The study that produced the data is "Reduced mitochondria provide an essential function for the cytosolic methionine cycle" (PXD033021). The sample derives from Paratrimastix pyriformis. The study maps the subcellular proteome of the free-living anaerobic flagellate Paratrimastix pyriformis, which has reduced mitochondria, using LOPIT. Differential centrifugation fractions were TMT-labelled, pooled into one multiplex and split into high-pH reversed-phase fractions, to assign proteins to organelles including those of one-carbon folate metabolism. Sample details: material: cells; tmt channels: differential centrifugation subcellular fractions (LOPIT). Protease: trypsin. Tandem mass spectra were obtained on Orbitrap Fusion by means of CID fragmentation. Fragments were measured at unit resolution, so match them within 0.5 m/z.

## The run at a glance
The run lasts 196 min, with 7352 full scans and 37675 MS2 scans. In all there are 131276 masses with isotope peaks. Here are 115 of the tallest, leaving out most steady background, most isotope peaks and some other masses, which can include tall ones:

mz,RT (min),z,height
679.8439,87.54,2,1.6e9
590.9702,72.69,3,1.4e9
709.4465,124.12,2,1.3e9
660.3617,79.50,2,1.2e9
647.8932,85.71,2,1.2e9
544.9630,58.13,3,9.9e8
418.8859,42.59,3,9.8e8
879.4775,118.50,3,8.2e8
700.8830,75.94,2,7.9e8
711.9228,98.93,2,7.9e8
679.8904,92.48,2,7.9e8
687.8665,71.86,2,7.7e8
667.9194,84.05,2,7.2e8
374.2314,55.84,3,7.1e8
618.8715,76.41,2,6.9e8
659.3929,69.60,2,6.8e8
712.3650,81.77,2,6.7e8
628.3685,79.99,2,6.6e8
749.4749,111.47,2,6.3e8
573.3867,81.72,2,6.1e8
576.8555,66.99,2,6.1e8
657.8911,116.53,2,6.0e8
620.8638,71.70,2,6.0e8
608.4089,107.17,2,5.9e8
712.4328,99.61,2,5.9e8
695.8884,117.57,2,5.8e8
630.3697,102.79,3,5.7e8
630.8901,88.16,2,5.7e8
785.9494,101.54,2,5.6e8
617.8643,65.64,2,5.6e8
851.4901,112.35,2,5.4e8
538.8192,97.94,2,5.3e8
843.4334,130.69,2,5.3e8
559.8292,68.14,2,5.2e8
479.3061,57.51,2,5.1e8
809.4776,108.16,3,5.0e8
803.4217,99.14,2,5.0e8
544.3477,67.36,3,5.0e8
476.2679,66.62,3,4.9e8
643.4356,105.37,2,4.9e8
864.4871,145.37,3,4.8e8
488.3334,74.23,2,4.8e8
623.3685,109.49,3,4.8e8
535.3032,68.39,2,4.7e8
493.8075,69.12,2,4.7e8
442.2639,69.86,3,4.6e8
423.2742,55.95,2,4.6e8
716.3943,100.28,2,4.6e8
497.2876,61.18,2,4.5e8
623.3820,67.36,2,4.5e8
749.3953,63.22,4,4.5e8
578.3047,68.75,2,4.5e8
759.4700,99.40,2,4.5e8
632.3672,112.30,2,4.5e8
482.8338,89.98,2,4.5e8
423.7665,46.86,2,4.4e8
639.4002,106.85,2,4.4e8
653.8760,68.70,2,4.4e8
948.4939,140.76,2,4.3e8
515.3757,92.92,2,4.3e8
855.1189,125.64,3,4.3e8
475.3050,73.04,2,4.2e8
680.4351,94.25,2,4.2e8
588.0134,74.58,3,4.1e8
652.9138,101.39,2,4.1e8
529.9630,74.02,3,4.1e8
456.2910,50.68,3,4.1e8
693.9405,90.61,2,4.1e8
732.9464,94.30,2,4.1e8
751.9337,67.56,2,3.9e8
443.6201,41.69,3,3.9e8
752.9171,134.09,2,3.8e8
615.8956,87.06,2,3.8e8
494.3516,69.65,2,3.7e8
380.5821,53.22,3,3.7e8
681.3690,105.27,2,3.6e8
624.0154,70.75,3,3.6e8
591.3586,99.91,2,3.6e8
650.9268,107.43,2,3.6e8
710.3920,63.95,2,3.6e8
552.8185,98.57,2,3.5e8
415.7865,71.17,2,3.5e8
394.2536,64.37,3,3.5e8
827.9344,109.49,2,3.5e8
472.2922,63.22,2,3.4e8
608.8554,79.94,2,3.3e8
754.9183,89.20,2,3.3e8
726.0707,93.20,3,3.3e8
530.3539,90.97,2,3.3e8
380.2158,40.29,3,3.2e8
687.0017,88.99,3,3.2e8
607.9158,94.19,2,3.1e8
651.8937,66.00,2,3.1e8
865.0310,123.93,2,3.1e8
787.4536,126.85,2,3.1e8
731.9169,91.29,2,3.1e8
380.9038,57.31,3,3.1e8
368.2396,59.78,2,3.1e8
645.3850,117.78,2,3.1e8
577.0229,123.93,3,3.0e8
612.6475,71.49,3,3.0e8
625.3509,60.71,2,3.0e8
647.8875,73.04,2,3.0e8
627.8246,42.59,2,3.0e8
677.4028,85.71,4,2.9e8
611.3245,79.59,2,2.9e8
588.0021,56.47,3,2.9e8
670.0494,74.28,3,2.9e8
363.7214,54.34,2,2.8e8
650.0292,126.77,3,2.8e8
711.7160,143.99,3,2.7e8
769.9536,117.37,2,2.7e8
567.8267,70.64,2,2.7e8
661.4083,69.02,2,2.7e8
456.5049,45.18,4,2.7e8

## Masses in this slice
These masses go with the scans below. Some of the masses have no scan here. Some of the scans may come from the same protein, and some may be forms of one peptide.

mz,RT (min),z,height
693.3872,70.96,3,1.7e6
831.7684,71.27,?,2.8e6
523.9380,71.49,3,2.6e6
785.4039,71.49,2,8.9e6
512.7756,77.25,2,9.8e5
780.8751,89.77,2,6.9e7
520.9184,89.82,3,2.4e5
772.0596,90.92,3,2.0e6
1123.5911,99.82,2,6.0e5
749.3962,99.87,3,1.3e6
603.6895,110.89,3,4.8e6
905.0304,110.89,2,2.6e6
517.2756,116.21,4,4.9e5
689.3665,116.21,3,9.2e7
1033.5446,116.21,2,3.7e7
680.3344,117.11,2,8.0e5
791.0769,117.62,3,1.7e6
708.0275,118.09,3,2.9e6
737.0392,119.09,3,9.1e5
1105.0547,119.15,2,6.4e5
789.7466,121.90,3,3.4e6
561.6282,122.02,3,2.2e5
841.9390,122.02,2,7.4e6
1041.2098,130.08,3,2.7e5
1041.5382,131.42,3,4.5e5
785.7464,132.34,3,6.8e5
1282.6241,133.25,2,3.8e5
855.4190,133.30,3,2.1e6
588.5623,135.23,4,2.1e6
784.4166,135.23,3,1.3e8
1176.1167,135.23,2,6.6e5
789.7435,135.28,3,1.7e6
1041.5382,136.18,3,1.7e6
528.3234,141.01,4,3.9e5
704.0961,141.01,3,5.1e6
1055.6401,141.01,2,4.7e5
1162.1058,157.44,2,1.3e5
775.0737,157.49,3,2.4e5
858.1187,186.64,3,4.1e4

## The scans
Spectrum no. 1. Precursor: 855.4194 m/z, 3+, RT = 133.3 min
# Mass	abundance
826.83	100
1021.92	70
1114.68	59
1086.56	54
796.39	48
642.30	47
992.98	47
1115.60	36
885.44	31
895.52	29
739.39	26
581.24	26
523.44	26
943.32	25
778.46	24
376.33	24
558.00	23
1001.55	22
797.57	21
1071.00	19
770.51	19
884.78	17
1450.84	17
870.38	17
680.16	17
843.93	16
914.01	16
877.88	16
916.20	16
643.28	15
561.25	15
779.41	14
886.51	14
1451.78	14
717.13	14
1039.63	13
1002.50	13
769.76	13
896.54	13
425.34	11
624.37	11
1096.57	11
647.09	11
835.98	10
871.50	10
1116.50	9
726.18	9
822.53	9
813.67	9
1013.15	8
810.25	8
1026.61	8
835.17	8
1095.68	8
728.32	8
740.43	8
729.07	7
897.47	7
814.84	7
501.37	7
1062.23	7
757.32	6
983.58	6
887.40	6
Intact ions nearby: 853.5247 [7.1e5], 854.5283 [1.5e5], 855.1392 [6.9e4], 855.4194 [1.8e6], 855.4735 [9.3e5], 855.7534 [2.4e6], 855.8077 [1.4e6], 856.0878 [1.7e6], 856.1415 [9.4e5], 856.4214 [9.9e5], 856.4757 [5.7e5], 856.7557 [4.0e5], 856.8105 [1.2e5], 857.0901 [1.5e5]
Peak assignments: 425.34 = y_3 +DQY, 581.24 = y_5 +GV, 680.16 = y_6 +V, 1450.84 = y_14, 561.25 = b_3 +[TMT6plex]-TTE, 757.32 = b_5 +PV, 1001.55 = b_7 +ED, 501.37 = b_7++, 1114.68 = b_8 +I, 822.53 = b_13++, 943.32 = b_16++ +AGL, 992.98 = b_17++ +V, 1071.00 = b_19++ +GV, 739.39 = b_5-H2O, 1096.57 = b_8-H2O, 813.67 = b_13-H2O++, 740.43 = b_5-H2O isotope, 1002.50 = b_7 isotope, 1115.60 = b_8 isotope, 1451.78 = y_14 isotope
Call: [TMT6plex]-TTEPVEDIPC[Carbamidomethyl]GNTAGLVGVDQY (prob. 0.90)
Source protein: Elongation factor 2 (PAPYR_8680, A0ABQ8UCI6)

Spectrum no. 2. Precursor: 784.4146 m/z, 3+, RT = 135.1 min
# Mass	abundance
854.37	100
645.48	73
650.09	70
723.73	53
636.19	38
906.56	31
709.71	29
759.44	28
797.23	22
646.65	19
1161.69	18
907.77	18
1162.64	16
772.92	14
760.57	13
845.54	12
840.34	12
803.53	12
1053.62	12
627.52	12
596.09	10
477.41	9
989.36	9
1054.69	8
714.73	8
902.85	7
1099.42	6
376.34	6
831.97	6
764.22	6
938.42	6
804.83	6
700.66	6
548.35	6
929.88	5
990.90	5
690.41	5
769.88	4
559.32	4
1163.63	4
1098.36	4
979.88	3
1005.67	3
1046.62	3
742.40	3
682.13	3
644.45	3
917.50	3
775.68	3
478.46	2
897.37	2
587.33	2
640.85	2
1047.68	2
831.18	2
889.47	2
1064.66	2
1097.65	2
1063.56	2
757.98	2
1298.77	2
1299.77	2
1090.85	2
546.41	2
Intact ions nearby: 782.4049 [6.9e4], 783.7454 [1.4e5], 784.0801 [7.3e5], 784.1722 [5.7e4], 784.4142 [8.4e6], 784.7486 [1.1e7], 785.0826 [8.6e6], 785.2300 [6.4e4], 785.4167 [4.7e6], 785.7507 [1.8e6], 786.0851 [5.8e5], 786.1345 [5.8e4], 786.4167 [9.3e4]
Peak assignments: 376.34 = y_1 +K[TMT6plex], 477.41 = y_2 +T, 548.35 = y_3 +A, 645.48 = y_4 +P, 759.44 = y_5 +N, 906.56 = y_6 +F, 1053.62 = y_7 +F, 596.09 = y_8++ +H, 682.13 = y_10++ +GD, 559.32 = b_3 +[TMT6plex]-LSE, 690.41 = b_4 +M, 803.53 = b_5 +L, 1046.62 = b_7 +WG, 1161.69 = b_8 +D, 1298.77 = b_9 +H, 650.09 = b_9++, 723.73 = b_10++ +F, 797.23 = b_11++ +F, 854.37 = b_12++ +N, 627.52 = y_4-H2O, 478.46 = y_2 isotope, 646.65 = y_4 isotope, 760.57 = y_5 isotope, 1047.68 = b_7 isotope, 1054.69 = y_7 isotope, 1162.64 = b_8 isotope, 1299.77 = b_9 isotope
Call: [TMT6plex]-LSEMLWGDHFFNPATK[TMT6plex] (prob. 0.99)
Source protein: Elongation factor 2 (PAPYR_8680, A0ABQ8UCI6)

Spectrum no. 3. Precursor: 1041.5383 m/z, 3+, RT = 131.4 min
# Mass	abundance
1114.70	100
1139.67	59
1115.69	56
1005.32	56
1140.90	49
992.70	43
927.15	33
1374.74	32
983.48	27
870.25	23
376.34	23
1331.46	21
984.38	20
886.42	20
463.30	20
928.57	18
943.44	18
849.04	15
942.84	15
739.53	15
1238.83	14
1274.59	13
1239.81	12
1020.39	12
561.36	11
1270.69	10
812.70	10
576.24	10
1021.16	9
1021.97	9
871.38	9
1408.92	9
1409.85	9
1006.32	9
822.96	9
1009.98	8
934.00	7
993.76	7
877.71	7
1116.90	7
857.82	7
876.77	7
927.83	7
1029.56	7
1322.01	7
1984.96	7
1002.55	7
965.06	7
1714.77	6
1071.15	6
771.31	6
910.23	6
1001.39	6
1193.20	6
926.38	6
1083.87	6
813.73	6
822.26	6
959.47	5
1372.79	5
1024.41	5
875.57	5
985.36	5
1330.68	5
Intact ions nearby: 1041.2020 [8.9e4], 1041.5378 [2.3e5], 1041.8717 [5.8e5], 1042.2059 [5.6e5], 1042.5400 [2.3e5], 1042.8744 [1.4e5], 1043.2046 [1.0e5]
Relative to scan 1, this peptide measures about 558.36 Da heavier. The peaks in common include scan 1's b_3, b_7, b_8, b_16++ and b_17++. Moved by the same mass: scan 1's y_3 to 983.48 (y_6 here), y_5 to 1139.67 (y_8 here), y_6 to 1238.83 (y_9 here).
Peak assignments: 376.34 = y_1 +K[TMT6plex], 463.30 = y_2 +S, 576.24 = y_3 +I, 739.53 = y_4 +Y, 983.48 = y_6 +DQ[Deamidated], 1139.67 = y_8 +GV, 1238.83 = y_9 +V, 1408.92 = y_11 +GL, 876.77 = y_15++, 1005.32 = y_17++ +PC[Carbamidomethyl], 561.36 = b_3 +[TMT6plex]-TTE, 1001.39 = b_7, 1114.70 = b_8 +I, 1714.77 = b_14, 857.82 = b_14++, 943.44 = b_16++ +GL, 992.70 = b_17++ +V, 1274.59 = b_22++, 1330.68 = b_23++ +I, 849.04 = b_14-H2O++, 877.71 = b_15-H2O++, 934.00 = b_16-H2O++, 886.42 = b_6 or b_15++, 984.38 = y_6 isotope, 1115.69 = b_8 isotope, 1239.81 = y_9 isotope, 1409.85 = y_11 isotope
Call: [TMT6plex]-TTEPVEDIPC[Carbamidomethyl]GNTAGLVGVDQ[Deamidated]YISK[TMT6plex] (prob. 0.95)
Source protein: Elongation factor 2 (PAPYR_8680, A0ABQ8UCI6)

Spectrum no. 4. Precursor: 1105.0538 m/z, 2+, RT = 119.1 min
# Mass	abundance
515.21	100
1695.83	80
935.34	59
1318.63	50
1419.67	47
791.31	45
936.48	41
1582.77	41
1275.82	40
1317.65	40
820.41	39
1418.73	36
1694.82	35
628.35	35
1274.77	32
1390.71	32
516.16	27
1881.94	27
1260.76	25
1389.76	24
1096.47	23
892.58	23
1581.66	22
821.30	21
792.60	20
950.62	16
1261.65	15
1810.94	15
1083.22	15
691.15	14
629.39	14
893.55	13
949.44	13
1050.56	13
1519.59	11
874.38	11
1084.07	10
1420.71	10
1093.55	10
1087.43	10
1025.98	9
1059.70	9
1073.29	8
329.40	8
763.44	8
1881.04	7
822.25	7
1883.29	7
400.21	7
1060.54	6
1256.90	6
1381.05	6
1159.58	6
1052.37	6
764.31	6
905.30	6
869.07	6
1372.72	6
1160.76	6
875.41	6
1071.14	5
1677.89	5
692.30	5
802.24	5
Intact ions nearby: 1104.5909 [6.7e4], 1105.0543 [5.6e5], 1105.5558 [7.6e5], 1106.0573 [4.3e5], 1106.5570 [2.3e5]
Peak assignments: 691.15 = y_6, 820.41 = y_7 +E, 935.34 = y_8 +D, 1050.56 = y_9 +D, 1260.76 = y_11 +PL, 1317.65 = y_12 +G, 1418.73 = y_13 +T, 1581.66 = y_14 +Y, 1694.82 = y_15 +L, 905.30 = y_16++ +N[Deamidated], 1881.04 = y_17 +A, 329.40 = b_1 +[TMT6plex]-V, 400.21 = b_2 +A, 515.21 = b_3 +N[Deamidated], 628.35 = b_4 +L, 892.58 = b_6 +YT, 949.44 = b_7 +G, 1159.58 = b_9 +PL, 1274.77 = b_10 +D, 1389.76 = b_11 +D, 802.24 = y_7-H2O, 1677.89 = y_15-NH3, 874.38 = b_6-H2O, 1256.90 = b_10-H2O, 1372.72 = b_11-NH3, 763.44 = a_5, 791.31 = b_5 or y_14++, 516.16 = b_3 isotope, 629.39 = b_4 isotope, 692.30 = y_6 isotope, 821.30 = y_7 isotope, 893.55 = b_6 isotope, 936.48 = y_8 isotope, 1160.76 = b_9 isotope, 1261.65 = y_11 isotope
Call: [TMT6plex]-VAN[Deamidated]LYTGPLDDEC[Carbamidomethyl]ATAIR (prob. 0.99)
Source protein: Elongation factor 2 (PAPYR_8680, A0ABQ8UCI6)

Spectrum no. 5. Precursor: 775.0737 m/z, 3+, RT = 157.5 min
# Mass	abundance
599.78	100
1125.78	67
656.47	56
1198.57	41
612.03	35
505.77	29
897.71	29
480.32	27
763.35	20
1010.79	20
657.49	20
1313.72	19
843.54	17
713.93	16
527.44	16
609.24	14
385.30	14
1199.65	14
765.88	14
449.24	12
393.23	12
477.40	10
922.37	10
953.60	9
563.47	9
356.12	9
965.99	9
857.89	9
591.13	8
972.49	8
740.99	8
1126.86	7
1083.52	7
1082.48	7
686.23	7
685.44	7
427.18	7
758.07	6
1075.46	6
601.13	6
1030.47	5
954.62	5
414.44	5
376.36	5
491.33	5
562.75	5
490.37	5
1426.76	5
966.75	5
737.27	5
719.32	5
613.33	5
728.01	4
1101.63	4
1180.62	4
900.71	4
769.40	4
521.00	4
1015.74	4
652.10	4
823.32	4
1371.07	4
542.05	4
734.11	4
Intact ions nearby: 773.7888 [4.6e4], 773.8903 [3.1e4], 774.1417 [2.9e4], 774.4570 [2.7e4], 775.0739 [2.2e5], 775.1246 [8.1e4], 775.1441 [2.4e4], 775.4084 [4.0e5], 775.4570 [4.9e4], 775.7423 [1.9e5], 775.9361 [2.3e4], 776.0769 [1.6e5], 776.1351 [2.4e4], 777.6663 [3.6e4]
Peak assignments: 393.23 = y_3 +FAR, 480.32 = y_4 +S, 609.24 = y_5 +Q[Deamidated], 843.54 = y_7 +AY, 972.49 = y_8 +E, 1101.63 = y_9 +E, 1198.57 = y_10 +P, 599.78 = y_10++, 1313.72 = y_11 +D, 1426.76 = y_12 +L, 713.93 = y_12++, 414.44 = b_2 +[TMT6plex]-AL, 527.44 = b_3 +L, 656.47 = b_4 +E, 385.30 = b_5++ +L, 897.71 = b_6 +Q, 1010.79 = b_7 +L, 1125.78 = b_8 +D, 563.47 = b_8++, 612.03 = b_9++ +P, 740.99 = b_11++ +EE, 857.89 = b_13++ +AY, 922.37 = b_14++ +Q[Deamidated], 965.99 = b_15++ +S, 376.36 = y_3-NH3, 1083.52 = y_9-H2O, 1180.62 = y_10-H2O, 1126.86 = b_8 isotope, 1199.65 = y_10 isotope
Call: [TMT6plex]-ALLELQLDPEEAYQ[Deamidated]SFAR (prob. 0.99)
Source protein: Elongation factor 2 (PAPYR_8680, A0ABQ8UCI6)

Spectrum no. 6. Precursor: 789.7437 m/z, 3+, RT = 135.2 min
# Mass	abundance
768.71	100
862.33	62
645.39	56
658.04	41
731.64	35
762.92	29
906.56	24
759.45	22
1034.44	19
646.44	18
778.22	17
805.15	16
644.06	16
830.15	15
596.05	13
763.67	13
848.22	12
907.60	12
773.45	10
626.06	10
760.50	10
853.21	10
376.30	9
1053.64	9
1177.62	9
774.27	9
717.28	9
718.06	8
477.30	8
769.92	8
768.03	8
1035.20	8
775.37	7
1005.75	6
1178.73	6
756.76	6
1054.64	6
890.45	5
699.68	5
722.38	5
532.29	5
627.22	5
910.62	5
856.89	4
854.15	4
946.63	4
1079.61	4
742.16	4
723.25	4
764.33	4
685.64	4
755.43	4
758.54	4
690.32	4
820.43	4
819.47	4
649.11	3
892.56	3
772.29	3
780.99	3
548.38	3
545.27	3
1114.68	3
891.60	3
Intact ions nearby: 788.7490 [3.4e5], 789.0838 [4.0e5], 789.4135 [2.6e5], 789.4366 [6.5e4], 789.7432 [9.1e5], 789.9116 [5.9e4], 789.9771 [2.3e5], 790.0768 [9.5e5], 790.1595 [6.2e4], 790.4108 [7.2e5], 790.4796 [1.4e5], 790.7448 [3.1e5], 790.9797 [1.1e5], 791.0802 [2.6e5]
Against scan 2, the neutral mass is about 15.99 Da heavier. Recurring here: that scan's y_1, y_2, y_3, y_4, y_5, y_6, y_7 and y_8++. Moved by the same mass, divided by the ion's charge: that scan's b_5 to 819.47, b_8 to 1177.62, b_9++ to 658.04, b_10++ to 731.64, b_11++ to 805.15.
Peak assignments: 376.30 = y_1 +K[TMT6plex], 477.30 = y_2 +T, 548.38 = y_3 +A, 645.39 = y_4 +P, 759.45 = y_5 +N, 906.56 = y_6 +F, 1053.64 = y_7 +F, 596.05 = y_8++ +H, 819.47 = b_5, 1177.62 = b_8 +WGD, 658.04 = b_9++ +H, 731.64 = b_10++ +F, 805.15 = b_11++ +F, 862.33 = b_12++ +N, 910.62 = b_13++ +P, 722.38 = b_10-H2O++, 646.44 = y_4 isotope, 760.50 = y_5 isotope, 907.60 = y_6 isotope, 1054.64 = y_7 isotope, 1178.73 = b_8 isotope
Call: [TMT6plex]-LSEM[Oxidation]LWGDHFFNPATK[TMT6plex] (prob. 0.99)
Source protein: Elongation factor 2 (PAPYR_8680, A0ABQ8UCI6)

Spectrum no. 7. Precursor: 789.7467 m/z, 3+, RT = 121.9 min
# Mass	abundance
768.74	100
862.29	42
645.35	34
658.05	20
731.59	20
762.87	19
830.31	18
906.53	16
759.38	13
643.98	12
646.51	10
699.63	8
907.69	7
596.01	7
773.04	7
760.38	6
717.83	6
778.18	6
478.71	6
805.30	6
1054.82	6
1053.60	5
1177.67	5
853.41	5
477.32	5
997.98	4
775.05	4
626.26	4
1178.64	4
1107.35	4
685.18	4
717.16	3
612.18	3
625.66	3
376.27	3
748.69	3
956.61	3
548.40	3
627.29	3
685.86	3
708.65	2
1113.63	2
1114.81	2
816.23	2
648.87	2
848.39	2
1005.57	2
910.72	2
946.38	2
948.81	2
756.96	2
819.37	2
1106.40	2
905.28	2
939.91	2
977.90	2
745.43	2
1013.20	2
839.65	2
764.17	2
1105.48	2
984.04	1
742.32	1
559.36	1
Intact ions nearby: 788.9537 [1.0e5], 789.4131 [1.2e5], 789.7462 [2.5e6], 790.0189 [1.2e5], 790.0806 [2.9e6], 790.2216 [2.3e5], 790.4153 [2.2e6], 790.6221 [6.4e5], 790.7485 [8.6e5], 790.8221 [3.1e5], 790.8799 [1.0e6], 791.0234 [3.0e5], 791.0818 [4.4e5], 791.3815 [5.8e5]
Same precursor as scan 6, but 13 min earlier. The peaks in common include that scan's y_1, y_2, y_3, y_4, y_5, y_6, y_7 and y_8++.
Peak assignments: 376.27 = y_1 +K[TMT6plex], 477.32 = y_2 +T, 548.40 = y_3 +A, 645.35 = y_4 +P, 759.38 = y_5 +N, 906.53 = y_6 +F, 1053.60 = y_7 +F, 596.01 = y_8++ +H, 775.05 = y_11++ +WGD, 559.36 = b_3 +[TMT6plex]-LSE, 1005.57 = b_6 +M[Oxidation]LW, 1177.67 = b_8 +GD, 658.05 = b_9++ +H, 731.59 = b_10++ +F, 862.29 = b_12++ +FN, 646.51 = y_4 isotope, 760.38 = y_5 isotope, 907.69 = y_6 isotope, 1178.64 = b_8 isotope
Call: [TMT6plex]-LSEM[Oxidation]LWGDHFFNPATK[TMT6plex] (prob. 0.99)
Source protein: Elongation factor 2 (PAPYR_8680, A0ABQ8UCI6)

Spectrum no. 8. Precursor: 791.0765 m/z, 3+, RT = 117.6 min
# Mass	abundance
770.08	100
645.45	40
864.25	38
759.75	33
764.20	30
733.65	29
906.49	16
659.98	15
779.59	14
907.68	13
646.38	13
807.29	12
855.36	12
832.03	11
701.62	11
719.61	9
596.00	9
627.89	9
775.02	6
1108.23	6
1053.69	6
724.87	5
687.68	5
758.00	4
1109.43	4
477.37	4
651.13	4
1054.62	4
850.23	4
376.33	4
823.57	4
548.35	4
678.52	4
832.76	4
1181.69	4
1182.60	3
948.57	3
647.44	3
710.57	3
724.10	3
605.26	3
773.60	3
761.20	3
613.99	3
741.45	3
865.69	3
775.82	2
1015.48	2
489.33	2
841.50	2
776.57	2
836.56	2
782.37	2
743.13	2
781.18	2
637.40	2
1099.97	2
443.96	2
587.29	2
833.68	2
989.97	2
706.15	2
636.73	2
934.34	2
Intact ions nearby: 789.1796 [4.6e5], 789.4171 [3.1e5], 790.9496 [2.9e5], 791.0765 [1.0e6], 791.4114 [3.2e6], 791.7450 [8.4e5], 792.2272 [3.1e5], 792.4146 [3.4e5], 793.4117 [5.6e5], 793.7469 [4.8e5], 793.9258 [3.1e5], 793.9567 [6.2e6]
Relative to scan 7, this peptide measures about 3.99 Da heavier. Shared peaks include that scan's y_1, y_2, y_3, y_4, y_5, y_6, y_7 and y_8++. Moved by the same mass, divided by the ion's charge: that scan's b_8 to 1181.69, b_9++ to 659.98, b_10++ to 733.65, b_12++ to 864.25.
Peak assignments: 376.33 = y_1 +K[TMT6plex], 477.37 = y_2 +T, 548.35 = y_3 +A, 645.45 = y_4 +P, 759.75 = y_5 +N, 906.49 = y_6 +F, 1053.69 = y_7 +F, 596.00 = y_8++ +H, 1181.69 = b_8, 659.98 = b_9++ +H, 733.65 = b_10++ +F, 807.29 = b_11++ +F, 864.25 = b_12++ +N, 741.45 = y_5-H2O, 855.36 = b_12-H2O++ or b_12-NH3++, 646.38 = y_4 isotope, 1054.62 = y_7 isotope, 1182.60 = b_8 isotope
Call: [TMT6plex]-LSEM[Oxidation]LW[Trp->Kynurenin]GDHFFNPATK[TMT6plex] (prob. 0.55); else another sequence or form (prob. 0.45)
Source protein: Elongation factor 2 (PAPYR_8680, A0ABQ8UCI6), if the peptide is right

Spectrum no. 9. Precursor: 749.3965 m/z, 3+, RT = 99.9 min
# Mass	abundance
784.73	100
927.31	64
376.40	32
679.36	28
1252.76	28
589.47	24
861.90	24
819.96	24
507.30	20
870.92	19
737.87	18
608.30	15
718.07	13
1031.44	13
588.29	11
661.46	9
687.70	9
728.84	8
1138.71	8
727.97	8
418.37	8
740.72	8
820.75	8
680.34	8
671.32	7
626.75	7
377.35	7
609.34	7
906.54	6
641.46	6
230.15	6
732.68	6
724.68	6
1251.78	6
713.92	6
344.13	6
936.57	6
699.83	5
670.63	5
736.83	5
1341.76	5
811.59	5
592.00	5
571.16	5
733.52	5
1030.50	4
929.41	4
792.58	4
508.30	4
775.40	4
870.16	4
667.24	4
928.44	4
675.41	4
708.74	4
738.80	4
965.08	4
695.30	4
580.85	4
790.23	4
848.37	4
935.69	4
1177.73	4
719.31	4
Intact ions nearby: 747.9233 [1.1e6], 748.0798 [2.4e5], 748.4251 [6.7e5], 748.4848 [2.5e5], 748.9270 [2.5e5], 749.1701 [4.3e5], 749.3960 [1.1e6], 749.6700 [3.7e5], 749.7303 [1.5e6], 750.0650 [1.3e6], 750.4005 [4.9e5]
Peak assignments: 376.40 = y_1 +K[TMT6plex], 507.30 = y_2 +M, 608.30 = y_3 +T, 679.36 = y_4 +A, 792.58 = y_5 +I, 906.54 = y_6 +N, 728.84 = y_11++, 588.29 = b_4, 589.47 = b_10++, 727.97 = b_12++ +YN, 784.73 = b_13++ +I, 819.96 = b_14++ +A, 870.92 = b_15++ +T, 927.31 = b_16-H2O++, 861.90 = b_15-H2O++ or b_15-NH3++, 377.35 = y_1 isotope, 508.30 = y_2 isotope, 609.34 = y_3 isotope, 680.34 = y_4 isotope
Call: [TMT6plex]-SGTITTSDNAYNIATMK[TMT6plex] (prob. 0.99)
Source protein: Elongation factor 2 (PAPYR_8680, A0ABQ8UCI6)

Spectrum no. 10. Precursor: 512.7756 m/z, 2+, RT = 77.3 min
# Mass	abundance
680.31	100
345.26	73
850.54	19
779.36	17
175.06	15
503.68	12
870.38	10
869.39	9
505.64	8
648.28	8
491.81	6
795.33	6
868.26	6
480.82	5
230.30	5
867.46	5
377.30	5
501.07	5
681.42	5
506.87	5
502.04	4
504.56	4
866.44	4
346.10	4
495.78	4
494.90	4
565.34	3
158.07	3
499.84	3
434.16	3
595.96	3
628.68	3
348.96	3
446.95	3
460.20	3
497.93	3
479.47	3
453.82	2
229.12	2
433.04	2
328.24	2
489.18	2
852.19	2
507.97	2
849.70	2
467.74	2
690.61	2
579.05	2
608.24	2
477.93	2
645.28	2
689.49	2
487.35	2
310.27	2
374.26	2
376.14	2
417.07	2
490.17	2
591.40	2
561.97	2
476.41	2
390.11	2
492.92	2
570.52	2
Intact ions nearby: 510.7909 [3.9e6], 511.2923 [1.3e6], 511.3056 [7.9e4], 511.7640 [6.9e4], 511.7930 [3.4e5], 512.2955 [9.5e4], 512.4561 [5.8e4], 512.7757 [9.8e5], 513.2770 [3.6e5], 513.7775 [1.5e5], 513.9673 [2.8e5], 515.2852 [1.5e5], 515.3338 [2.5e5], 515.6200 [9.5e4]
Peak assignments: 175.06 = y_1 +R, 345.26 = y_3 +VA, 460.20 = y_4 +D, 648.28 = y_6 +GM, 377.30 = b_1 +[TMT6plex]-F, 434.16 = b_2 +G, 565.34 = b_3 +M, 680.31 = b_4 +D, 779.36 = b_5 +V, 850.54 = b_6 +A, 158.07 = y_1-NH3, 229.12 = y_2-NH3, 328.24 = y_3-NH3, 503.68 = prec-H2O++, 681.42 = b_4 isotope
Call: [TMT6plex]-FGMDVAR (prob. 0.99)
Source protein: Elongation factor 2 (PAPYR_8680, A0ABQ8UCI6)

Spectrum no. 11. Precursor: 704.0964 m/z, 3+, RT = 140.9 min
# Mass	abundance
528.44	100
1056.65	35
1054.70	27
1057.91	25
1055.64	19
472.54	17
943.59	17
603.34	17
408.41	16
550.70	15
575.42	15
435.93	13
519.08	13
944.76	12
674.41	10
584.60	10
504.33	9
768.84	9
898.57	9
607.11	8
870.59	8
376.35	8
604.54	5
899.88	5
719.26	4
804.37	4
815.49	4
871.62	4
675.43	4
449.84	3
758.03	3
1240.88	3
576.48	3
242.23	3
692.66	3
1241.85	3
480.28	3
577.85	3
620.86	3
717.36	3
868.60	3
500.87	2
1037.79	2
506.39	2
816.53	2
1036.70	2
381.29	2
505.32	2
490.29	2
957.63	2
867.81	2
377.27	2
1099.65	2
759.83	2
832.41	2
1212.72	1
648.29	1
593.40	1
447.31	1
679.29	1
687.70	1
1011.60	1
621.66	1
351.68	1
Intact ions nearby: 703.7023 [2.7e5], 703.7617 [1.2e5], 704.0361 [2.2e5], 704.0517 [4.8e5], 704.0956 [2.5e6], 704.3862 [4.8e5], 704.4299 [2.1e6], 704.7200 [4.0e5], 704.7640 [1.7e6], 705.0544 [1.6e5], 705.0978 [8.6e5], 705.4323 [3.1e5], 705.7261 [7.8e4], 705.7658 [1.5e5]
Peak assignments: 376.35 = y_1 +K[TMT6plex], 504.33 = y_2 +Q, 575.42 = y_3 +A, 870.59 = y_6 +PVV, 435.93 = y_6++, 957.63 = y_7 +S, 1054.70 = y_8 +P, 584.60 = y_9++ +L, 490.29 = b_2 +[TMT6plex]-EM, 603.34 = b_3 +I, 815.49 = b_5 +VL, 408.41 = b_5++, 943.59 = b_6 +Q, 472.54 = b_6++, 1056.65 = b_7 +L, 1240.88 = b_9 +PS, 620.86 = b_9++, 768.84 = b_12++ +PVV, 1036.70 = y_8-H2O, 519.08 = y_8-H2O++, 674.41 = y_4 or a_4, 377.27 = y_1 isotope, 505.32 = y_2 isotope, 576.48 = y_3 isotope, 816.53 = b_5 isotope, 871.62 = y_6 isotope, 944.76 = b_6 isotope, 1055.64 = y_8 isotope, 1241.85 = b_9 isotope
Call: [TMT6plex]-EMIVLQLPSPVVAQK[TMT6plex] (prob. 0.99)
Source protein: Elongation factor 2 (PAPYR_8680, A0ABQ8UCI6)

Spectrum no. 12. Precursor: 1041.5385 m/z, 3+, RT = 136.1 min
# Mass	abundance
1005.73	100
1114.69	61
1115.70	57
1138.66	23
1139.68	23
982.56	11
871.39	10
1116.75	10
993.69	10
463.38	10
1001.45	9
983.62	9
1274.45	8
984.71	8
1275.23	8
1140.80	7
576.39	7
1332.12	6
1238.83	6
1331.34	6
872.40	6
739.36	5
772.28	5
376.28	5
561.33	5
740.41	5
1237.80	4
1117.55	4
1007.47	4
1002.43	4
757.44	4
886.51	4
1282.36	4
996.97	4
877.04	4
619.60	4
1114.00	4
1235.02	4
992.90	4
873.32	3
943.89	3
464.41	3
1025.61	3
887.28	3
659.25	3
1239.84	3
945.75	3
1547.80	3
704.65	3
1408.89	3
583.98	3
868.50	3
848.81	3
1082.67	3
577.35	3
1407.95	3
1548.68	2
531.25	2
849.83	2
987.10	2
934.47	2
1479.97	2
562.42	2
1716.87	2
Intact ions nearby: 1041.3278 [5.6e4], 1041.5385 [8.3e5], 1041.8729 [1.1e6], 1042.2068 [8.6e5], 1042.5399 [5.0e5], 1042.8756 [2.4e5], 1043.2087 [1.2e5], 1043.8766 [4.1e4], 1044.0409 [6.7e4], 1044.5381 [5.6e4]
Same precursor as scan 3, but 5 min later. Recurring here: scan 3's b_7, b_8, y_1, y_2, y_3, y_8, y_9 and y_11.
Peak assignments: 376.28 = y_1 +K[TMT6plex], 463.38 = y_2 +S, 576.39 = y_3 +I, 1082.67 = y_7, 1139.68 = y_8 +G, 1238.83 = y_9 +V, 1408.89 = y_11 +GL, 1479.97 = y_12 +A, 561.33 = b_3 +[TMT6plex]-TTE, 757.44 = b_5 +PV, 886.51 = b_6 +E, 1001.45 = b_7 +D, 1114.69 = b_8 +I, 464.41 = y_2 isotope, 562.42 = b_3 isotope, 577.35 = y_3 isotope, 1002.43 = b_7 isotope, 1140.80 = y_8 isotope, 1239.84 = y_9 isotope
Call: [TMT6plex]-TTEPVEDIPC[Carbamidomethyl]GNTAGLVGVDQ[Deamidated]YISK[TMT6plex] (prob. 0.60); else [TMT6plex]-TTEPVEDIPC[Carbamidomethyl]GN[Deamidated]TAGLVGVDQYISK[TMT6plex] (prob. 0.30)
Source protein: Elongation factor 2 (PAPYR_8680, A0ABQ8UCI6)

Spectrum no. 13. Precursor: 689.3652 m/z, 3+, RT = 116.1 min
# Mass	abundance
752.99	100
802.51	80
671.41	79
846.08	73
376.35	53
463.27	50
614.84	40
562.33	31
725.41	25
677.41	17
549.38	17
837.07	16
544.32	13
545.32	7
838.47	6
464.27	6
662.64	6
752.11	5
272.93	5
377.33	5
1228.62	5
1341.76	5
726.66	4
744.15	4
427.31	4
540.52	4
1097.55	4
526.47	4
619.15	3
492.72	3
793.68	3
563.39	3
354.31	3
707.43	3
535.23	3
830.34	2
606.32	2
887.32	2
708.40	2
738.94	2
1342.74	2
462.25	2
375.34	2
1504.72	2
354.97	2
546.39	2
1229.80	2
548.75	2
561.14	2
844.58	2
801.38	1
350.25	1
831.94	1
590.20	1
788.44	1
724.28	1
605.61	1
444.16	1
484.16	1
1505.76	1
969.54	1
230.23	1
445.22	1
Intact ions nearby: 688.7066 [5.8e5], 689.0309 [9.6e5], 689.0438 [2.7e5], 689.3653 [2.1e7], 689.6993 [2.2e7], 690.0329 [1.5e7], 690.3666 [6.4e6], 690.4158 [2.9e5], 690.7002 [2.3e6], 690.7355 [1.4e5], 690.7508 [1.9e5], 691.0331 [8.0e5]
Peak assignments: 376.35 = y_1 +K[TMT6plex], 463.27 = y_2 +S, 562.33 = y_3 +V, 725.41 = y_4 +Y, 838.47 = y_5 +L, 969.54 = y_6 +M, 830.34 = b_5, 887.32 = b_6 +G, 492.72 = b_7++ +P, 1097.55 = b_8 +L, 549.38 = b_8++, 1228.62 = b_9 +M, 614.84 = b_9++, 1341.76 = b_10 +L, 671.41 = b_10++, 1504.72 = b_11 +Y, 752.99 = b_11++, 802.51 = b_12++ +V, 846.08 = b_13++ +S, 544.32 = y_3-H2O, 707.43 = y_4-H2O, 837.07 = b_13-H2O++, 377.33 = y_1 isotope, 464.27 = y_2 isotope, 563.39 = y_3 isotope, 1229.80 = b_9 isotope, 1342.74 = b_10 isotope, 1505.76 = b_11 isotope
Call: [TMT6plex]-NC[Carbamidomethyl]DPNGPLMLYVSK[TMT6plex] (prob. 0.99)
Source protein: Elongation factor 2 (PAPYR_8680, A0ABQ8UCI6)

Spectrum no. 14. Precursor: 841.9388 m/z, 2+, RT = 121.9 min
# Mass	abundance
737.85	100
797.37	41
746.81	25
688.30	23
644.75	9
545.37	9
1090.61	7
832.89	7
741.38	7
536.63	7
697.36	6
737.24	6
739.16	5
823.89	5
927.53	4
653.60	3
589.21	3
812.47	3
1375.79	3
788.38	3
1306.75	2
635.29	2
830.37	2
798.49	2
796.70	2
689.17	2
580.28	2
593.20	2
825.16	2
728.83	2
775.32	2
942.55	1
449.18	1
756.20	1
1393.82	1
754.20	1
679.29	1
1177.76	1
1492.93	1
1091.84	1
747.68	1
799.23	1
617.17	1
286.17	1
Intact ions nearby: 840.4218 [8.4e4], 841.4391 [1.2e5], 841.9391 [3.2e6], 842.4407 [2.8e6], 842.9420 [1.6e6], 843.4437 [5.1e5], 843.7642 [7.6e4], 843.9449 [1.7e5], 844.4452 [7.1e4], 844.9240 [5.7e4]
Peak assignments: 545.37 = b_3 +[TMT6plex]-ISD, 741.38 = b_5 +PV, 927.53 = b_7 +VS, 1090.61 = b_8 +Y, 1306.75 = b_10 +SE, 1375.79 = b_11-H2O, 812.47 = a_6, 832.89 = prec-H2O++
Call: [TMT6plex]-ISDPVVSYSESVTA (prob. 0.99)
Source protein: Elongation factor 2 (PAPYR_8680, A0ABQ8UCI6)

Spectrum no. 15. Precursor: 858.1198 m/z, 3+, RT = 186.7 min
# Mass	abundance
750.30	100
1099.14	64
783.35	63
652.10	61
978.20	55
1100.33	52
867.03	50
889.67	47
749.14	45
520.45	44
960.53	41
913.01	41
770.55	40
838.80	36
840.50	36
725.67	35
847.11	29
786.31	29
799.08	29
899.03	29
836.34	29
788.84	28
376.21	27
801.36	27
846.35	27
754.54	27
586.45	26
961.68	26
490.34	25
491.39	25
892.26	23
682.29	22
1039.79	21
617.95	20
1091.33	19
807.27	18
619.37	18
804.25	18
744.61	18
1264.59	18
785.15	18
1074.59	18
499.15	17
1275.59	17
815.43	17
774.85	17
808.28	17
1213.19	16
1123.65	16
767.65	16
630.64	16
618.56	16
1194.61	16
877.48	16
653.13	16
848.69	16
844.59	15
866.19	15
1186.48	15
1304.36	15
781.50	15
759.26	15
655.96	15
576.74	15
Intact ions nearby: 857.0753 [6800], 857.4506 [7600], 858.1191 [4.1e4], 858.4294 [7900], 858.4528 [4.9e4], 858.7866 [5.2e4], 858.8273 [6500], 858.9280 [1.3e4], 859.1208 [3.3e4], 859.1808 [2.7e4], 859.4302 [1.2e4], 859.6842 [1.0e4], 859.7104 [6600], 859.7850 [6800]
Peak assignments: 376.21 = y_1 +K[TMT6plex], 749.14 = y_4 +MQN, 1123.65 = y_7 +DC[Carbamidomethyl]V, 807.27 = y_11++, 750.30 = b_4, 960.53 = b_6 +PI, 652.10 = b_9++ +TQI, 725.67 = b_10++ +F, 783.35 = b_11++ +D, 978.20 = b_14++ +C[Carbamidomethyl]VM, 1099.14 = b_16++ +QN, 586.45 = b_8-H2O++, 490.34 = y_2 or b_2, 961.68 = b_6 isotope
Call: [TMT6plex]-FIMEPITQIFDC[Carbamidomethyl]VMQNK[TMT6plex] (prob. 0.90)
Source protein: Elongation factor 2 (PAPYR_8680, A0ABQ8UCI6)

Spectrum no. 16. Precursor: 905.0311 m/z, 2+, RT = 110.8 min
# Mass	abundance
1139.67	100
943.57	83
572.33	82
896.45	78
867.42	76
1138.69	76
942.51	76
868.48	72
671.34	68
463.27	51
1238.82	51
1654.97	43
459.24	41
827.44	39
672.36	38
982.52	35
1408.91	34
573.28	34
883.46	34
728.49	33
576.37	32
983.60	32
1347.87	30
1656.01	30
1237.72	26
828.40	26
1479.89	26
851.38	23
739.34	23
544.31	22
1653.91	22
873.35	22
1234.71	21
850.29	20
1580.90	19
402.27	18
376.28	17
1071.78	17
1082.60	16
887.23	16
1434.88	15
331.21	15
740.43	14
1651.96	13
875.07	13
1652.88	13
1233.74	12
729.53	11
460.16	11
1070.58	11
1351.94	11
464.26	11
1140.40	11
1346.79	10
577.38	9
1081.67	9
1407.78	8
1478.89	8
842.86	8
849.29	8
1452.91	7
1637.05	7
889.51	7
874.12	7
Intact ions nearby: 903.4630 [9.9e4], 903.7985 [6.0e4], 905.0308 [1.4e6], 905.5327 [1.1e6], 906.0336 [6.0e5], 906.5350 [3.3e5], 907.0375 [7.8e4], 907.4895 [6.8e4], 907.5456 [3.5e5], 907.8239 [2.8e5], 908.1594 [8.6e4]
Against scan 3, this peptide measures about 1313.55 Da lighter. Shared peaks include that scan's y_1, y_2, y_3 and y_4.
Peak assignments: 376.28 = y_1 +K[TMT6plex], 463.27 = y_2 +S, 576.37 = y_3 +I, 739.34 = y_4 +Y, 867.42 = y_5 +Q, 982.52 = y_6 +D, 1081.67 = y_7 +V, 1138.69 = y_8 +G, 1237.72 = y_9 +V, 1407.78 = y_11 +GL, 1478.89 = y_12 +A, 331.21 = b_1 +[TMT6plex]-T, 402.27 = b_2 +A, 459.24 = b_3 +G, 572.33 = b_4 +L, 671.34 = b_5 +V, 728.49 = b_6 +G, 827.44 = b_7 +V, 942.51 = b_8 +D, 1070.58 = b_9 +Q, 1233.74 = b_10 +Y, 1346.79 = b_11 +I, 849.29 = y_5-H2O, 544.31 = a_4, 896.45 = prec-H2O++, 460.16 = b_3 isotope, 464.26 = y_2 isotope, 573.28 = b_4 isotope, 577.38 = y_3 isotope, 672.36 = b_5 isotope, 729.53 = b_6 isotope, 740.43 = y_4 isotope, 828.40 = b_7 isotope
Call: [TMT6plex]-TAGLVGVDQYISK[TMT6plex] (prob. 0.99)
Source protein: Elongation factor 2 (PAPYR_8680, A0ABQ8UCI6)

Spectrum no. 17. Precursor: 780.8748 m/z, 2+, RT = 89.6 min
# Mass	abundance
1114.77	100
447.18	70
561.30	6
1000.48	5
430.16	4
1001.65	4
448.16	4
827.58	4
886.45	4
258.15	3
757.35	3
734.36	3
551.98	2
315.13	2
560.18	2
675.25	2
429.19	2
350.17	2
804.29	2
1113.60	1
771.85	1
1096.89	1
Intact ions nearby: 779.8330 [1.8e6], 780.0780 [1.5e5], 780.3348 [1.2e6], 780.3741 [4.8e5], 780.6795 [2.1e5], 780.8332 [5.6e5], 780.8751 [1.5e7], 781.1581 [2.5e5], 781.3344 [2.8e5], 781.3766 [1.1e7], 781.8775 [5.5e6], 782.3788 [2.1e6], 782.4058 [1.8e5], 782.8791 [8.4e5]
Relative to scan 1, this peptide measures about 1003.50 Da lighter. Shared peaks include that scan's b_3, b_5 and b_8. Moved by the same mass: scan 1's y_14 to 447.18 (y_4 here).
Peak assignments: 350.17 = y_3 +C[Carbamidomethyl]GN, 447.18 = y_4 +P, 560.18 = y_5 +I, 675.25 = y_6 +D, 804.29 = y_7 +E, 1000.48 = y_9 +PV, 561.30 = b_3 +[TMT6plex]-TTE, 757.35 = b_5 +PV, 886.45 = b_6 +E, 1114.77 = b_8 +DI, 429.19 = y_4-H2O, 430.16 = y_4-NH3, 448.16 = y_4 isotope
Call: [TMT6plex]-TTEPVEDIPC[Carbamidomethyl]GN (prob. 0.99)
Source protein: Elongation factor 2 (PAPYR_8680, A0ABQ8UCI6)

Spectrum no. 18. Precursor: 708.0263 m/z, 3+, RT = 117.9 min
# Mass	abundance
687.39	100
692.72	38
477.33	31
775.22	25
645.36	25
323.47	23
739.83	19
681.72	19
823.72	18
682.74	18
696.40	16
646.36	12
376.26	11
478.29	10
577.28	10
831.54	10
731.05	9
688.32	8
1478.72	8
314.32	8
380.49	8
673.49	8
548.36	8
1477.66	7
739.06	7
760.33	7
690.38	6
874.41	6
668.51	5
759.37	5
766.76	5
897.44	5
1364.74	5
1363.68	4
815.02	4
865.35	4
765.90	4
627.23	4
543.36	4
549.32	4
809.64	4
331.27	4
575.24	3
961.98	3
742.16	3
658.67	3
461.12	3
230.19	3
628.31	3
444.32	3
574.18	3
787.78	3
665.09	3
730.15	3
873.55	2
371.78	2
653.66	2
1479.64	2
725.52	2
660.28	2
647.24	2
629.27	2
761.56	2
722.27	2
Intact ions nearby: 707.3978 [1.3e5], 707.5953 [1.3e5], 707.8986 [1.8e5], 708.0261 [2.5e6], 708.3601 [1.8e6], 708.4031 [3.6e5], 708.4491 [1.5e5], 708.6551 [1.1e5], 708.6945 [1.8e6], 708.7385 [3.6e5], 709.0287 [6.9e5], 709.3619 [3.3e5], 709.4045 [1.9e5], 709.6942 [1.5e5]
Against scan 2, this peptide measures about 229.16 Da lighter. Recurring here: that scan's y_1, y_2, y_3, y_4, y_5 and y_10++. Shifted by that mass, divided by the ion's charge: scan 2's b_4 to 461.12, b_5 to 574.18, b_12++ to 739.83.
Peak assignments: 376.26 = y_1 +K[TMT6plex], 477.33 = y_2 +T, 548.36 = y_3 +A, 645.36 = y_4 +P, 323.47 = y_4++, 759.37 = y_5 +N, 380.49 = y_5++, 681.72 = y_10++, 775.22 = y_11++ +W, 831.54 = y_12++ +L, 461.12 = b_4, 574.18 = b_5 +L, 760.33 = b_6 +W, 1363.68 = b_11, 1477.66 = b_12 +N, 739.83 = b_12++, 787.78 = b_13++ +P, 823.72 = b_14++ +A, 765.90 = y_11-H2O++, 478.29 = y_2 isotope, 646.36 = y_4 isotope, 1364.74 = b_11 isotope, 1478.72 = b_12 isotope
Call: LSEMLWGDHFFNPATK[TMT6plex] (prob. 0.99)
Source protein: Elongation factor 2 (PAPYR_8680, A0ABQ8UCI6)

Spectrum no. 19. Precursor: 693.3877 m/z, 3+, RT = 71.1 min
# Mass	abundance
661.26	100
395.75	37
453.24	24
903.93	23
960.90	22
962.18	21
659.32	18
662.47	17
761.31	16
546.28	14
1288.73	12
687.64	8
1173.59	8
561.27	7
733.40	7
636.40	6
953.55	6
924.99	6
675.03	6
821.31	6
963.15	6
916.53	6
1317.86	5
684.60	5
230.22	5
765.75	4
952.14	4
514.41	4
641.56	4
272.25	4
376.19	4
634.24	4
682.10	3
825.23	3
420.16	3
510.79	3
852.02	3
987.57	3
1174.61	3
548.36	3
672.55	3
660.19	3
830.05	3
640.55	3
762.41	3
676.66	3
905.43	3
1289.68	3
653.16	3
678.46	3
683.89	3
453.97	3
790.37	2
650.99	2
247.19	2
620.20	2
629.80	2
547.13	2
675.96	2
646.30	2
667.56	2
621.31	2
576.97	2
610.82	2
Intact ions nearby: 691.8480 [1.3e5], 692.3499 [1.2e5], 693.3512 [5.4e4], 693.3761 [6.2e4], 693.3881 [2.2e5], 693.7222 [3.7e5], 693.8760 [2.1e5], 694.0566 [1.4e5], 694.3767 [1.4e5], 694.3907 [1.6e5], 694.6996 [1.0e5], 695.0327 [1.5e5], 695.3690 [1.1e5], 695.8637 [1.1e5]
Peak assignments: 376.19 = y_1 +K[TMT6plex], 395.75 = y_3++ +GK[TMT6plex], 453.24 = y_4++ +D, 546.28 = y_6++ +AD, 610.82 = y_7++ +E, 1317.86 = y_8 +P, 659.32 = y_8++, 830.05 = y_11++ +QNV, 420.16 = b_1 +[TMT6plex]-W[Trp->Kynurenin], 548.36 = b_2 +Q, 761.31 = b_4 +NV, 987.57 = b_6 +PE, 1173.59 = b_8 +AD, 1288.73 = b_9 +D, 852.02 = b_11++ +GK[TMT6plex], 687.64 = prec-H2O+++, 762.41 = b_4 isotope, 1174.61 = b_8 isotope, 1289.68 = b_9 isotope
Call: [TMT6plex]-W[Trp->Kynurenin]QNVPEADDGK[TMT6plex]K[TMT6plex] (prob. 0.90)
Source protein: Elongation factor 2 (PAPYR_8680, A0ABQ8UCI6)

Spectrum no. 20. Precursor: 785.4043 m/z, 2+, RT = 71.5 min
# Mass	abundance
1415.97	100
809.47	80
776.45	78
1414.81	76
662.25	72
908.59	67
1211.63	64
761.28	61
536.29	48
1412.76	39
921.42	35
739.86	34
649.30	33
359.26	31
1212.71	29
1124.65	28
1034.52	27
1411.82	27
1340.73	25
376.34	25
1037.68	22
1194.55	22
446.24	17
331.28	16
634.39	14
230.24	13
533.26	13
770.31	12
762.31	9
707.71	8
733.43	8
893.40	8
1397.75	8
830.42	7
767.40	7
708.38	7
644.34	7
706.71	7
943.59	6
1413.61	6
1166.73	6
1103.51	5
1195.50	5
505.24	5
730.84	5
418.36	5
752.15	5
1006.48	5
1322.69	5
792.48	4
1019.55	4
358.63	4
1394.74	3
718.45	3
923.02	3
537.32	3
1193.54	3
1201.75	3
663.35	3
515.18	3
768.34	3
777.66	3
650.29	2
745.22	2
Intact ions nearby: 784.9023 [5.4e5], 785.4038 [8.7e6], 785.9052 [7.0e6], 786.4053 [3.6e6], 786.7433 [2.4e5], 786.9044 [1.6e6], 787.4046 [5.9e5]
Peak assignments: 376.34 = y_1 +K[TMT6plex], 536.29 = y_2 +C[Carbamidomethyl], 649.30 = y_3 +L, 809.47 = y_4 +C[Carbamidomethyl], 908.59 = y_5 +V, 1037.68 = y_6 +E, 1124.65 = y_7 +S, 1211.63 = y_8 +S, 359.26 = b_1 +[TMT6plex]-E, 446.24 = b_2 +S, 533.26 = b_3 +S, 662.25 = b_4 +E, 761.28 = b_5 +V, 921.42 = b_6 +C[Carbamidomethyl], 1034.52 = b_7 +L, 1194.55 = b_8 +C[Carbamidomethyl], 792.48 = y_4-NH3, 1019.55 = y_6-H2O, 1193.54 = y_8-H2O, 515.18 = b_3-H2O, 644.34 = b_4-H2O, 331.28 = a_1, 418.36 = a_2, 505.24 = a_3, 634.39 = a_4, 733.43 = a_5, 893.40 = a_6, 1006.48 = a_7, 776.45 = prec-H2O++, 537.32 = y_2 isotope, 650.29 = y_3 isotope, 663.35 = b_4 isotope, 762.31 = b_5 isotope, 1195.50 = b_8 isotope, 1212.71 = y_8 isotope
Call: [TMT6plex]-ESSEVC[Carbamidomethyl]LC[Carbamidomethyl]K[TMT6plex] (prob. 0.99)
Source protein: Elongation factor 2 (PAPYR_8680, A0ABQ8UCI6)

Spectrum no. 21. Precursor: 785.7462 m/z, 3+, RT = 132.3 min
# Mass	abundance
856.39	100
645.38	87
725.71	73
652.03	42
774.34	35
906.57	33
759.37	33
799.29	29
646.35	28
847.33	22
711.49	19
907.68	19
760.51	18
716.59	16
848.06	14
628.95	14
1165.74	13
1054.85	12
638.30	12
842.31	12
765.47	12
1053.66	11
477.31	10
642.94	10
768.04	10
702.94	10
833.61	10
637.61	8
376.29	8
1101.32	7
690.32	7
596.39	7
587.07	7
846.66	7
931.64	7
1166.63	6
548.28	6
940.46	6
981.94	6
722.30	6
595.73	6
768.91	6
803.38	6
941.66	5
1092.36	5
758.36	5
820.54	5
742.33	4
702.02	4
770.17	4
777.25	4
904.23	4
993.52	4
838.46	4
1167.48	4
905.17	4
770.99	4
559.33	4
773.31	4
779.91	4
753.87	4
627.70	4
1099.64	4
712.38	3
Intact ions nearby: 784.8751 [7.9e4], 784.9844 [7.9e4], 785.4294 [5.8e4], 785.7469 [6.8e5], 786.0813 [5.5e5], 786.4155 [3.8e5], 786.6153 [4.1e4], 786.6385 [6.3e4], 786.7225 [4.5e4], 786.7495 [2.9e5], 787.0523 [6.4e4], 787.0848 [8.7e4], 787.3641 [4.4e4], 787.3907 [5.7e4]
Against scan 2, this peptide measures about 3.99 Da heavier. The peaks in common include that scan's b_5, y_1, y_2, y_3, y_4, y_5, y_6 and y_7. Moved by the same mass, divided by the ion's charge: scan 2's b_9++ to 652.03, b_10++ to 725.71, b_11++ to 799.29, b_12++ to 856.39.
Peak assignments: 376.29 = y_1 +K[TMT6plex], 477.31 = y_2 +T, 548.28 = y_3 +A, 645.38 = y_4 +P, 759.37 = y_5 +N, 906.57 = y_6 +F, 1053.66 = y_7 +F, 833.61 = y_12++, 559.33 = b_3 +[TMT6plex]-LSE, 690.32 = b_4 +M, 803.38 = b_5 +L, 993.52 = b_6 +W[Trp->Kynurenin], 652.03 = b_9++ +GDH, 725.71 = b_10++ +F, 799.29 = b_11++ +F, 856.39 = b_12++ +N, 768.04 = y_11-H2O++, 716.59 = b_10-H2O++, 642.94 = b_9-H2O++ or y_14+++, 646.35 = y_4 isotope, 760.51 = y_5 isotope, 907.68 = y_6 isotope
Call: [TMT6plex]-LSEMLW[Trp->Kynurenin]GDHFFNPATK[TMT6plex] (prob. 0.90)
Source protein: Elongation factor 2 (PAPYR_8680, A0ABQ8UCI6)

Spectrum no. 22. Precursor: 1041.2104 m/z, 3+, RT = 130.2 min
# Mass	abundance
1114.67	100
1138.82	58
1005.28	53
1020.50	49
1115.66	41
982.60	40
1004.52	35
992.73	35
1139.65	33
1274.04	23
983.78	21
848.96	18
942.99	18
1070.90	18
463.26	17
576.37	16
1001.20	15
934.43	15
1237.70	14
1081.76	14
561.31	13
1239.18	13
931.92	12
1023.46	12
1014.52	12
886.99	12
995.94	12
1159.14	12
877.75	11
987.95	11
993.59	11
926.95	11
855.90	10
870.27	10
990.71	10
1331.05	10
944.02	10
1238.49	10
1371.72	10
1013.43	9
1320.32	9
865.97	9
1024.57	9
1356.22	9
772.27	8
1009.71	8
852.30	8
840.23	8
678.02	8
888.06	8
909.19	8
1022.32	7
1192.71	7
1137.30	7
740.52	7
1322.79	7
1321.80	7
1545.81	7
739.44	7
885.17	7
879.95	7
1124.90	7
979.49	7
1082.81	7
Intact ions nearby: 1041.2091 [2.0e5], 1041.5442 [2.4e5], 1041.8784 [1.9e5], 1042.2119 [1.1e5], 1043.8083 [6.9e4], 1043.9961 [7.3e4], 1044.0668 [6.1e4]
Compared with scan 3, this peptide measures about 0.98 Da lighter. Shared peaks include scan 3's b_3, b_8, b_16++, b_17++, y_2 and y_3.
Peak assignments: 463.26 = y_2 +SK[TMT6plex], 576.37 = y_3 +I, 982.60 = y_6 +DQY, 1081.76 = y_7 +V, 1138.82 = y_8 +G, 1237.70 = y_9 +V, 1004.52 = y_17++, 561.31 = b_3 +[TMT6plex]-TTE, 1114.67 = b_8, 1371.72 = b_10 +PC[Carbamidomethyl], 772.27 = b_12++ +GN, 942.99 = b_16++, 992.73 = b_17++ +V, 1070.90 = b_19++ +GV, 1274.04 = b_22++ +DQY, 848.96 = b_14-H2O++, 983.78 = y_6 isotope, 1082.81 = y_7 isotope, 1115.66 = b_8 isotope, 1139.65 = y_8 isotope
Call: [TMT6plex]-TTEPVEDIPC[Carbamidomethyl]GNTAGLVGVDQYISK[TMT6plex] (prob. 0.90)
Source protein: Elongation factor 2 (PAPYR_8680, A0ABQ8UCI6)

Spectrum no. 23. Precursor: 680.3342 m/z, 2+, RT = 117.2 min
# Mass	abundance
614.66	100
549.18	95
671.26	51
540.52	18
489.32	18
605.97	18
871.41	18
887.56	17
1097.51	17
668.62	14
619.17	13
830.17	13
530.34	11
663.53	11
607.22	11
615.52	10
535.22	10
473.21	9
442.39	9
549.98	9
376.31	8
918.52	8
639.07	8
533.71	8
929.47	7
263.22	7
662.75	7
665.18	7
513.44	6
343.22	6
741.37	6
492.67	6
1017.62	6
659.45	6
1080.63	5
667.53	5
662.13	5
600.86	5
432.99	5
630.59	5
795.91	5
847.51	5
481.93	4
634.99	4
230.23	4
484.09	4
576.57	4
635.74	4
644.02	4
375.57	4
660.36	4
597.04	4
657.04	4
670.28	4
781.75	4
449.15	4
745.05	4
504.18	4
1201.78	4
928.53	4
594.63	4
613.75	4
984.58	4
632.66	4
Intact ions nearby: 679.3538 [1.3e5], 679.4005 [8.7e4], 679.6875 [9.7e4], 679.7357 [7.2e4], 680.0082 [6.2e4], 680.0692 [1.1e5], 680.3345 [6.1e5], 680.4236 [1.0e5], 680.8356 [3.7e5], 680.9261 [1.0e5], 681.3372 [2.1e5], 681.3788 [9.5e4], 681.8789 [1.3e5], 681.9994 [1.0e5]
Compared with scan 13, this peptide measures about 706.42 Da lighter. The peaks in common include scan 13's b_5, b_6 and b_8. Moved by the same mass: that scan's y_6 to 263.22 (y_2 here).
Peak assignments: 263.22 = y_2 +ML, 376.31 = y_3 +L, 473.21 = y_4 +P, 530.34 = y_5 +G, 741.37 = y_7 +PN, 504.18 = b_2 +[TMT6plex]-NC[Carbamidomethyl], 619.17 = b_3 +D, 830.17 = b_5 +PN, 887.56 = b_6 +G, 984.58 = b_7 +P, 1097.51 = b_8 +L, 1080.63 = b_8-NH3, 671.26 = prec-H2O++
Call: [TMT6plex]-NC[Carbamidomethyl]DPNGPLML (prob. 0.99)
Source protein: Elongation factor 2 (PAPYR_8680, A0ABQ8UCI6)

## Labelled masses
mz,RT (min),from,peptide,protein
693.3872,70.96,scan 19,[TMT6plex]-W[Trp->Kynurenin]QNVPEADDGK[TMT6plex]K[TMT6plex],Elongation factor 2 (A0ABQ8UCI6)
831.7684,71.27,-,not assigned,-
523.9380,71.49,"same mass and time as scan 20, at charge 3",[TMT6plex]-ESSEVC[Carbamidomethyl]LC[Carbamidomethyl]K[TMT6plex],Elongation factor 2 (A0ABQ8UCI6)
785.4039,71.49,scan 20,[TMT6plex]-ESSEVC[Carbamidomethyl]LC[Carbamidomethyl]K[TMT6plex],Elongation factor 2 (A0ABQ8UCI6)
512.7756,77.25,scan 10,[TMT6plex]-FGMDVAR,Elongation factor 2 (A0ABQ8UCI6)
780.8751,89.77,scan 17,[TMT6plex]-TTEPVEDIPC[Carbamidomethyl]GN,Elongation factor 2 (A0ABQ8UCI6)
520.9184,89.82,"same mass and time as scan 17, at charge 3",[TMT6plex]-TTEPVEDIPC[Carbamidomethyl]GN,Elongation factor 2 (A0ABQ8UCI6)
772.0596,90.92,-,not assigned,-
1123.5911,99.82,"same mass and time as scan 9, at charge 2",[TMT6plex]-SGTITTSDNAYNIATMK[TMT6plex],Elongation factor 2 (A0ABQ8UCI6)
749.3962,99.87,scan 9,[TMT6plex]-SGTITTSDNAYNIATMK[TMT6plex],Elongation factor 2 (A0ABQ8UCI6)
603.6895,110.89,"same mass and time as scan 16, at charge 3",[TMT6plex]-TAGLVGVDQYISK[TMT6plex],Elongation factor 2 (A0ABQ8UCI6)
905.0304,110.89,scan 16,[TMT6plex]-TAGLVGVDQYISK[TMT6plex],Elongation factor 2 (A0ABQ8UCI6)
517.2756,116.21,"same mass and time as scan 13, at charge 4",[TMT6plex]-NC[Carbamidomethyl]DPNGPLMLYVSK[TMT6plex],Elongation factor 2 (A0ABQ8UCI6)
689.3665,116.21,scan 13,[TMT6plex]-NC[Carbamidomethyl]DPNGPLMLYVSK[TMT6plex],Elongation factor 2 (A0ABQ8UCI6)
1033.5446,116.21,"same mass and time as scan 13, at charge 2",[TMT6plex]-NC[Carbamidomethyl]DPNGPLMLYVSK[TMT6plex],Elongation factor 2 (A0ABQ8UCI6)
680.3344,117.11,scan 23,[TMT6plex]-NC[Carbamidomethyl]DPNGPLML,Elongation factor 2 (A0ABQ8UCI6)
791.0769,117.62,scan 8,[TMT6plex]-LSEM[Oxidation]LW[Trp->Kynurenin]GDHFFNPATK[TMT6plex] (uncertain),"Elongation factor 2 (A0ABQ8UCI6), if the peptide is right"
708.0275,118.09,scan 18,LSEMLWGDHFFNPATK[TMT6plex],Elongation factor 2 (A0ABQ8UCI6)
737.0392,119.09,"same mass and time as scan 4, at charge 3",[TMT6plex]-VAN[Deamidated]LYTGPLDDEC[Carbamidomethyl]ATAIR,Elongation factor 2 (A0ABQ8UCI6)
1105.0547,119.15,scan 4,[TMT6plex]-VAN[Deamidated]LYTGPLDDEC[Carbamidomethyl]ATAIR,Elongation factor 2 (A0ABQ8UCI6)
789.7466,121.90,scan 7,[TMT6plex]-LSEM[Oxidation]LWGDHFFNPATK[TMT6plex],Elongation factor 2 (A0ABQ8UCI6)
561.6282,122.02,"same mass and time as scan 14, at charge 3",[TMT6plex]-ISDPVVSYSESVTA,Elongation factor 2 (A0ABQ8UCI6)
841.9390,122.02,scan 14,[TMT6plex]-ISDPVVSYSESVTA,Elongation factor 2 (A0ABQ8UCI6)
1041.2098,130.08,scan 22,[TMT6plex]-TTEPVEDIPC[Carbamidomethyl]GNTAGLVGVDQYISK[TMT6plex],Elongation factor 2 (A0ABQ8UCI6)
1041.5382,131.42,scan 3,[TMT6plex]-TTEPVEDIPC[Carbamidomethyl]GNTAGLVGVDQ[Deamidated]YISK[TMT6plex],Elongation factor 2 (A0ABQ8UCI6)
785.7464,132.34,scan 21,[TMT6plex]-LSEMLW[Trp->Kynurenin]GDHFFNPATK[TMT6plex],Elongation factor 2 (A0ABQ8UCI6)
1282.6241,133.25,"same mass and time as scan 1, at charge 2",[TMT6plex]-TTEPVEDIPC[Carbamidomethyl]GNTAGLVGVDQY,Elongation factor 2 (A0ABQ8UCI6)
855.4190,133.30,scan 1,[TMT6plex]-TTEPVEDIPC[Carbamidomethyl]GNTAGLVGVDQY,Elongation factor 2 (A0ABQ8UCI6)
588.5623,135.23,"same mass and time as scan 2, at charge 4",[TMT6plex]-LSEMLWGDHFFNPATK[TMT6plex],Elongation factor 2 (A0ABQ8UCI6)
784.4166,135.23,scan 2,[TMT6plex]-LSEMLWGDHFFNPATK[TMT6plex],Elongation factor 2 (A0ABQ8UCI6)
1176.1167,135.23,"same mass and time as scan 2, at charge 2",[TMT6plex]-LSEMLWGDHFFNPATK[TMT6plex],Elongation factor 2 (A0ABQ8UCI6)
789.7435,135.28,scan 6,[TMT6plex]-LSEM[Oxidation]LWGDHFFNPATK[TMT6plex],Elongation factor 2 (A0ABQ8UCI6)
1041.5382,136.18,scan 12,[TMT6plex]-TTEPVEDIPC[Carbamidomethyl]GNTAGLVGVDQ[Deamidated]YISK[TMT6plex] (site uncertain),Elongation factor 2 (A0ABQ8UCI6)
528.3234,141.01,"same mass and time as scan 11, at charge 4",[TMT6plex]-EMIVLQLPSPVVAQK[TMT6plex],Elongation factor 2 (A0ABQ8UCI6)
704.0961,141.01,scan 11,[TMT6plex]-EMIVLQLPSPVVAQK[TMT6plex],Elongation factor 2 (A0ABQ8UCI6)
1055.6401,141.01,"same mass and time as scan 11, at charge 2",[TMT6plex]-EMIVLQLPSPVVAQK[TMT6plex],Elongation factor 2 (A0ABQ8UCI6)
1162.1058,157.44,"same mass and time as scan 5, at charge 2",[TMT6plex]-ALLELQLDPEEAYQ[Deamidated]SFAR,Elongation factor 2 (A0ABQ8UCI6)
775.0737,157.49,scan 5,[TMT6plex]-ALLELQLDPEEAYQ[Deamidated]SFAR,Elongation factor 2 (A0ABQ8UCI6)
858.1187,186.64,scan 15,[TMT6plex]-FIMEPITQIFDC[Carbamidomethyl]VMQNK[TMT6plex],Elongation factor 2 (A0ABQ8UCI6)

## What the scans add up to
- Scans 1, 2, 3, 4, 5, 6, 7, 9, 10, 11, 12, 13, 14, 15, 16, 17, 18, 19, 20, 21, 22 and 23: 16 peptides of Elongation factor 2 (PAPYR_8680, A0ABQ8UCI6). These scans cover residues 224-241, 294-316, 318-329, 337-353, 397-411, 414-445, 501-542 and 616-638 of its 902 residues. Scan 8 may belong here too.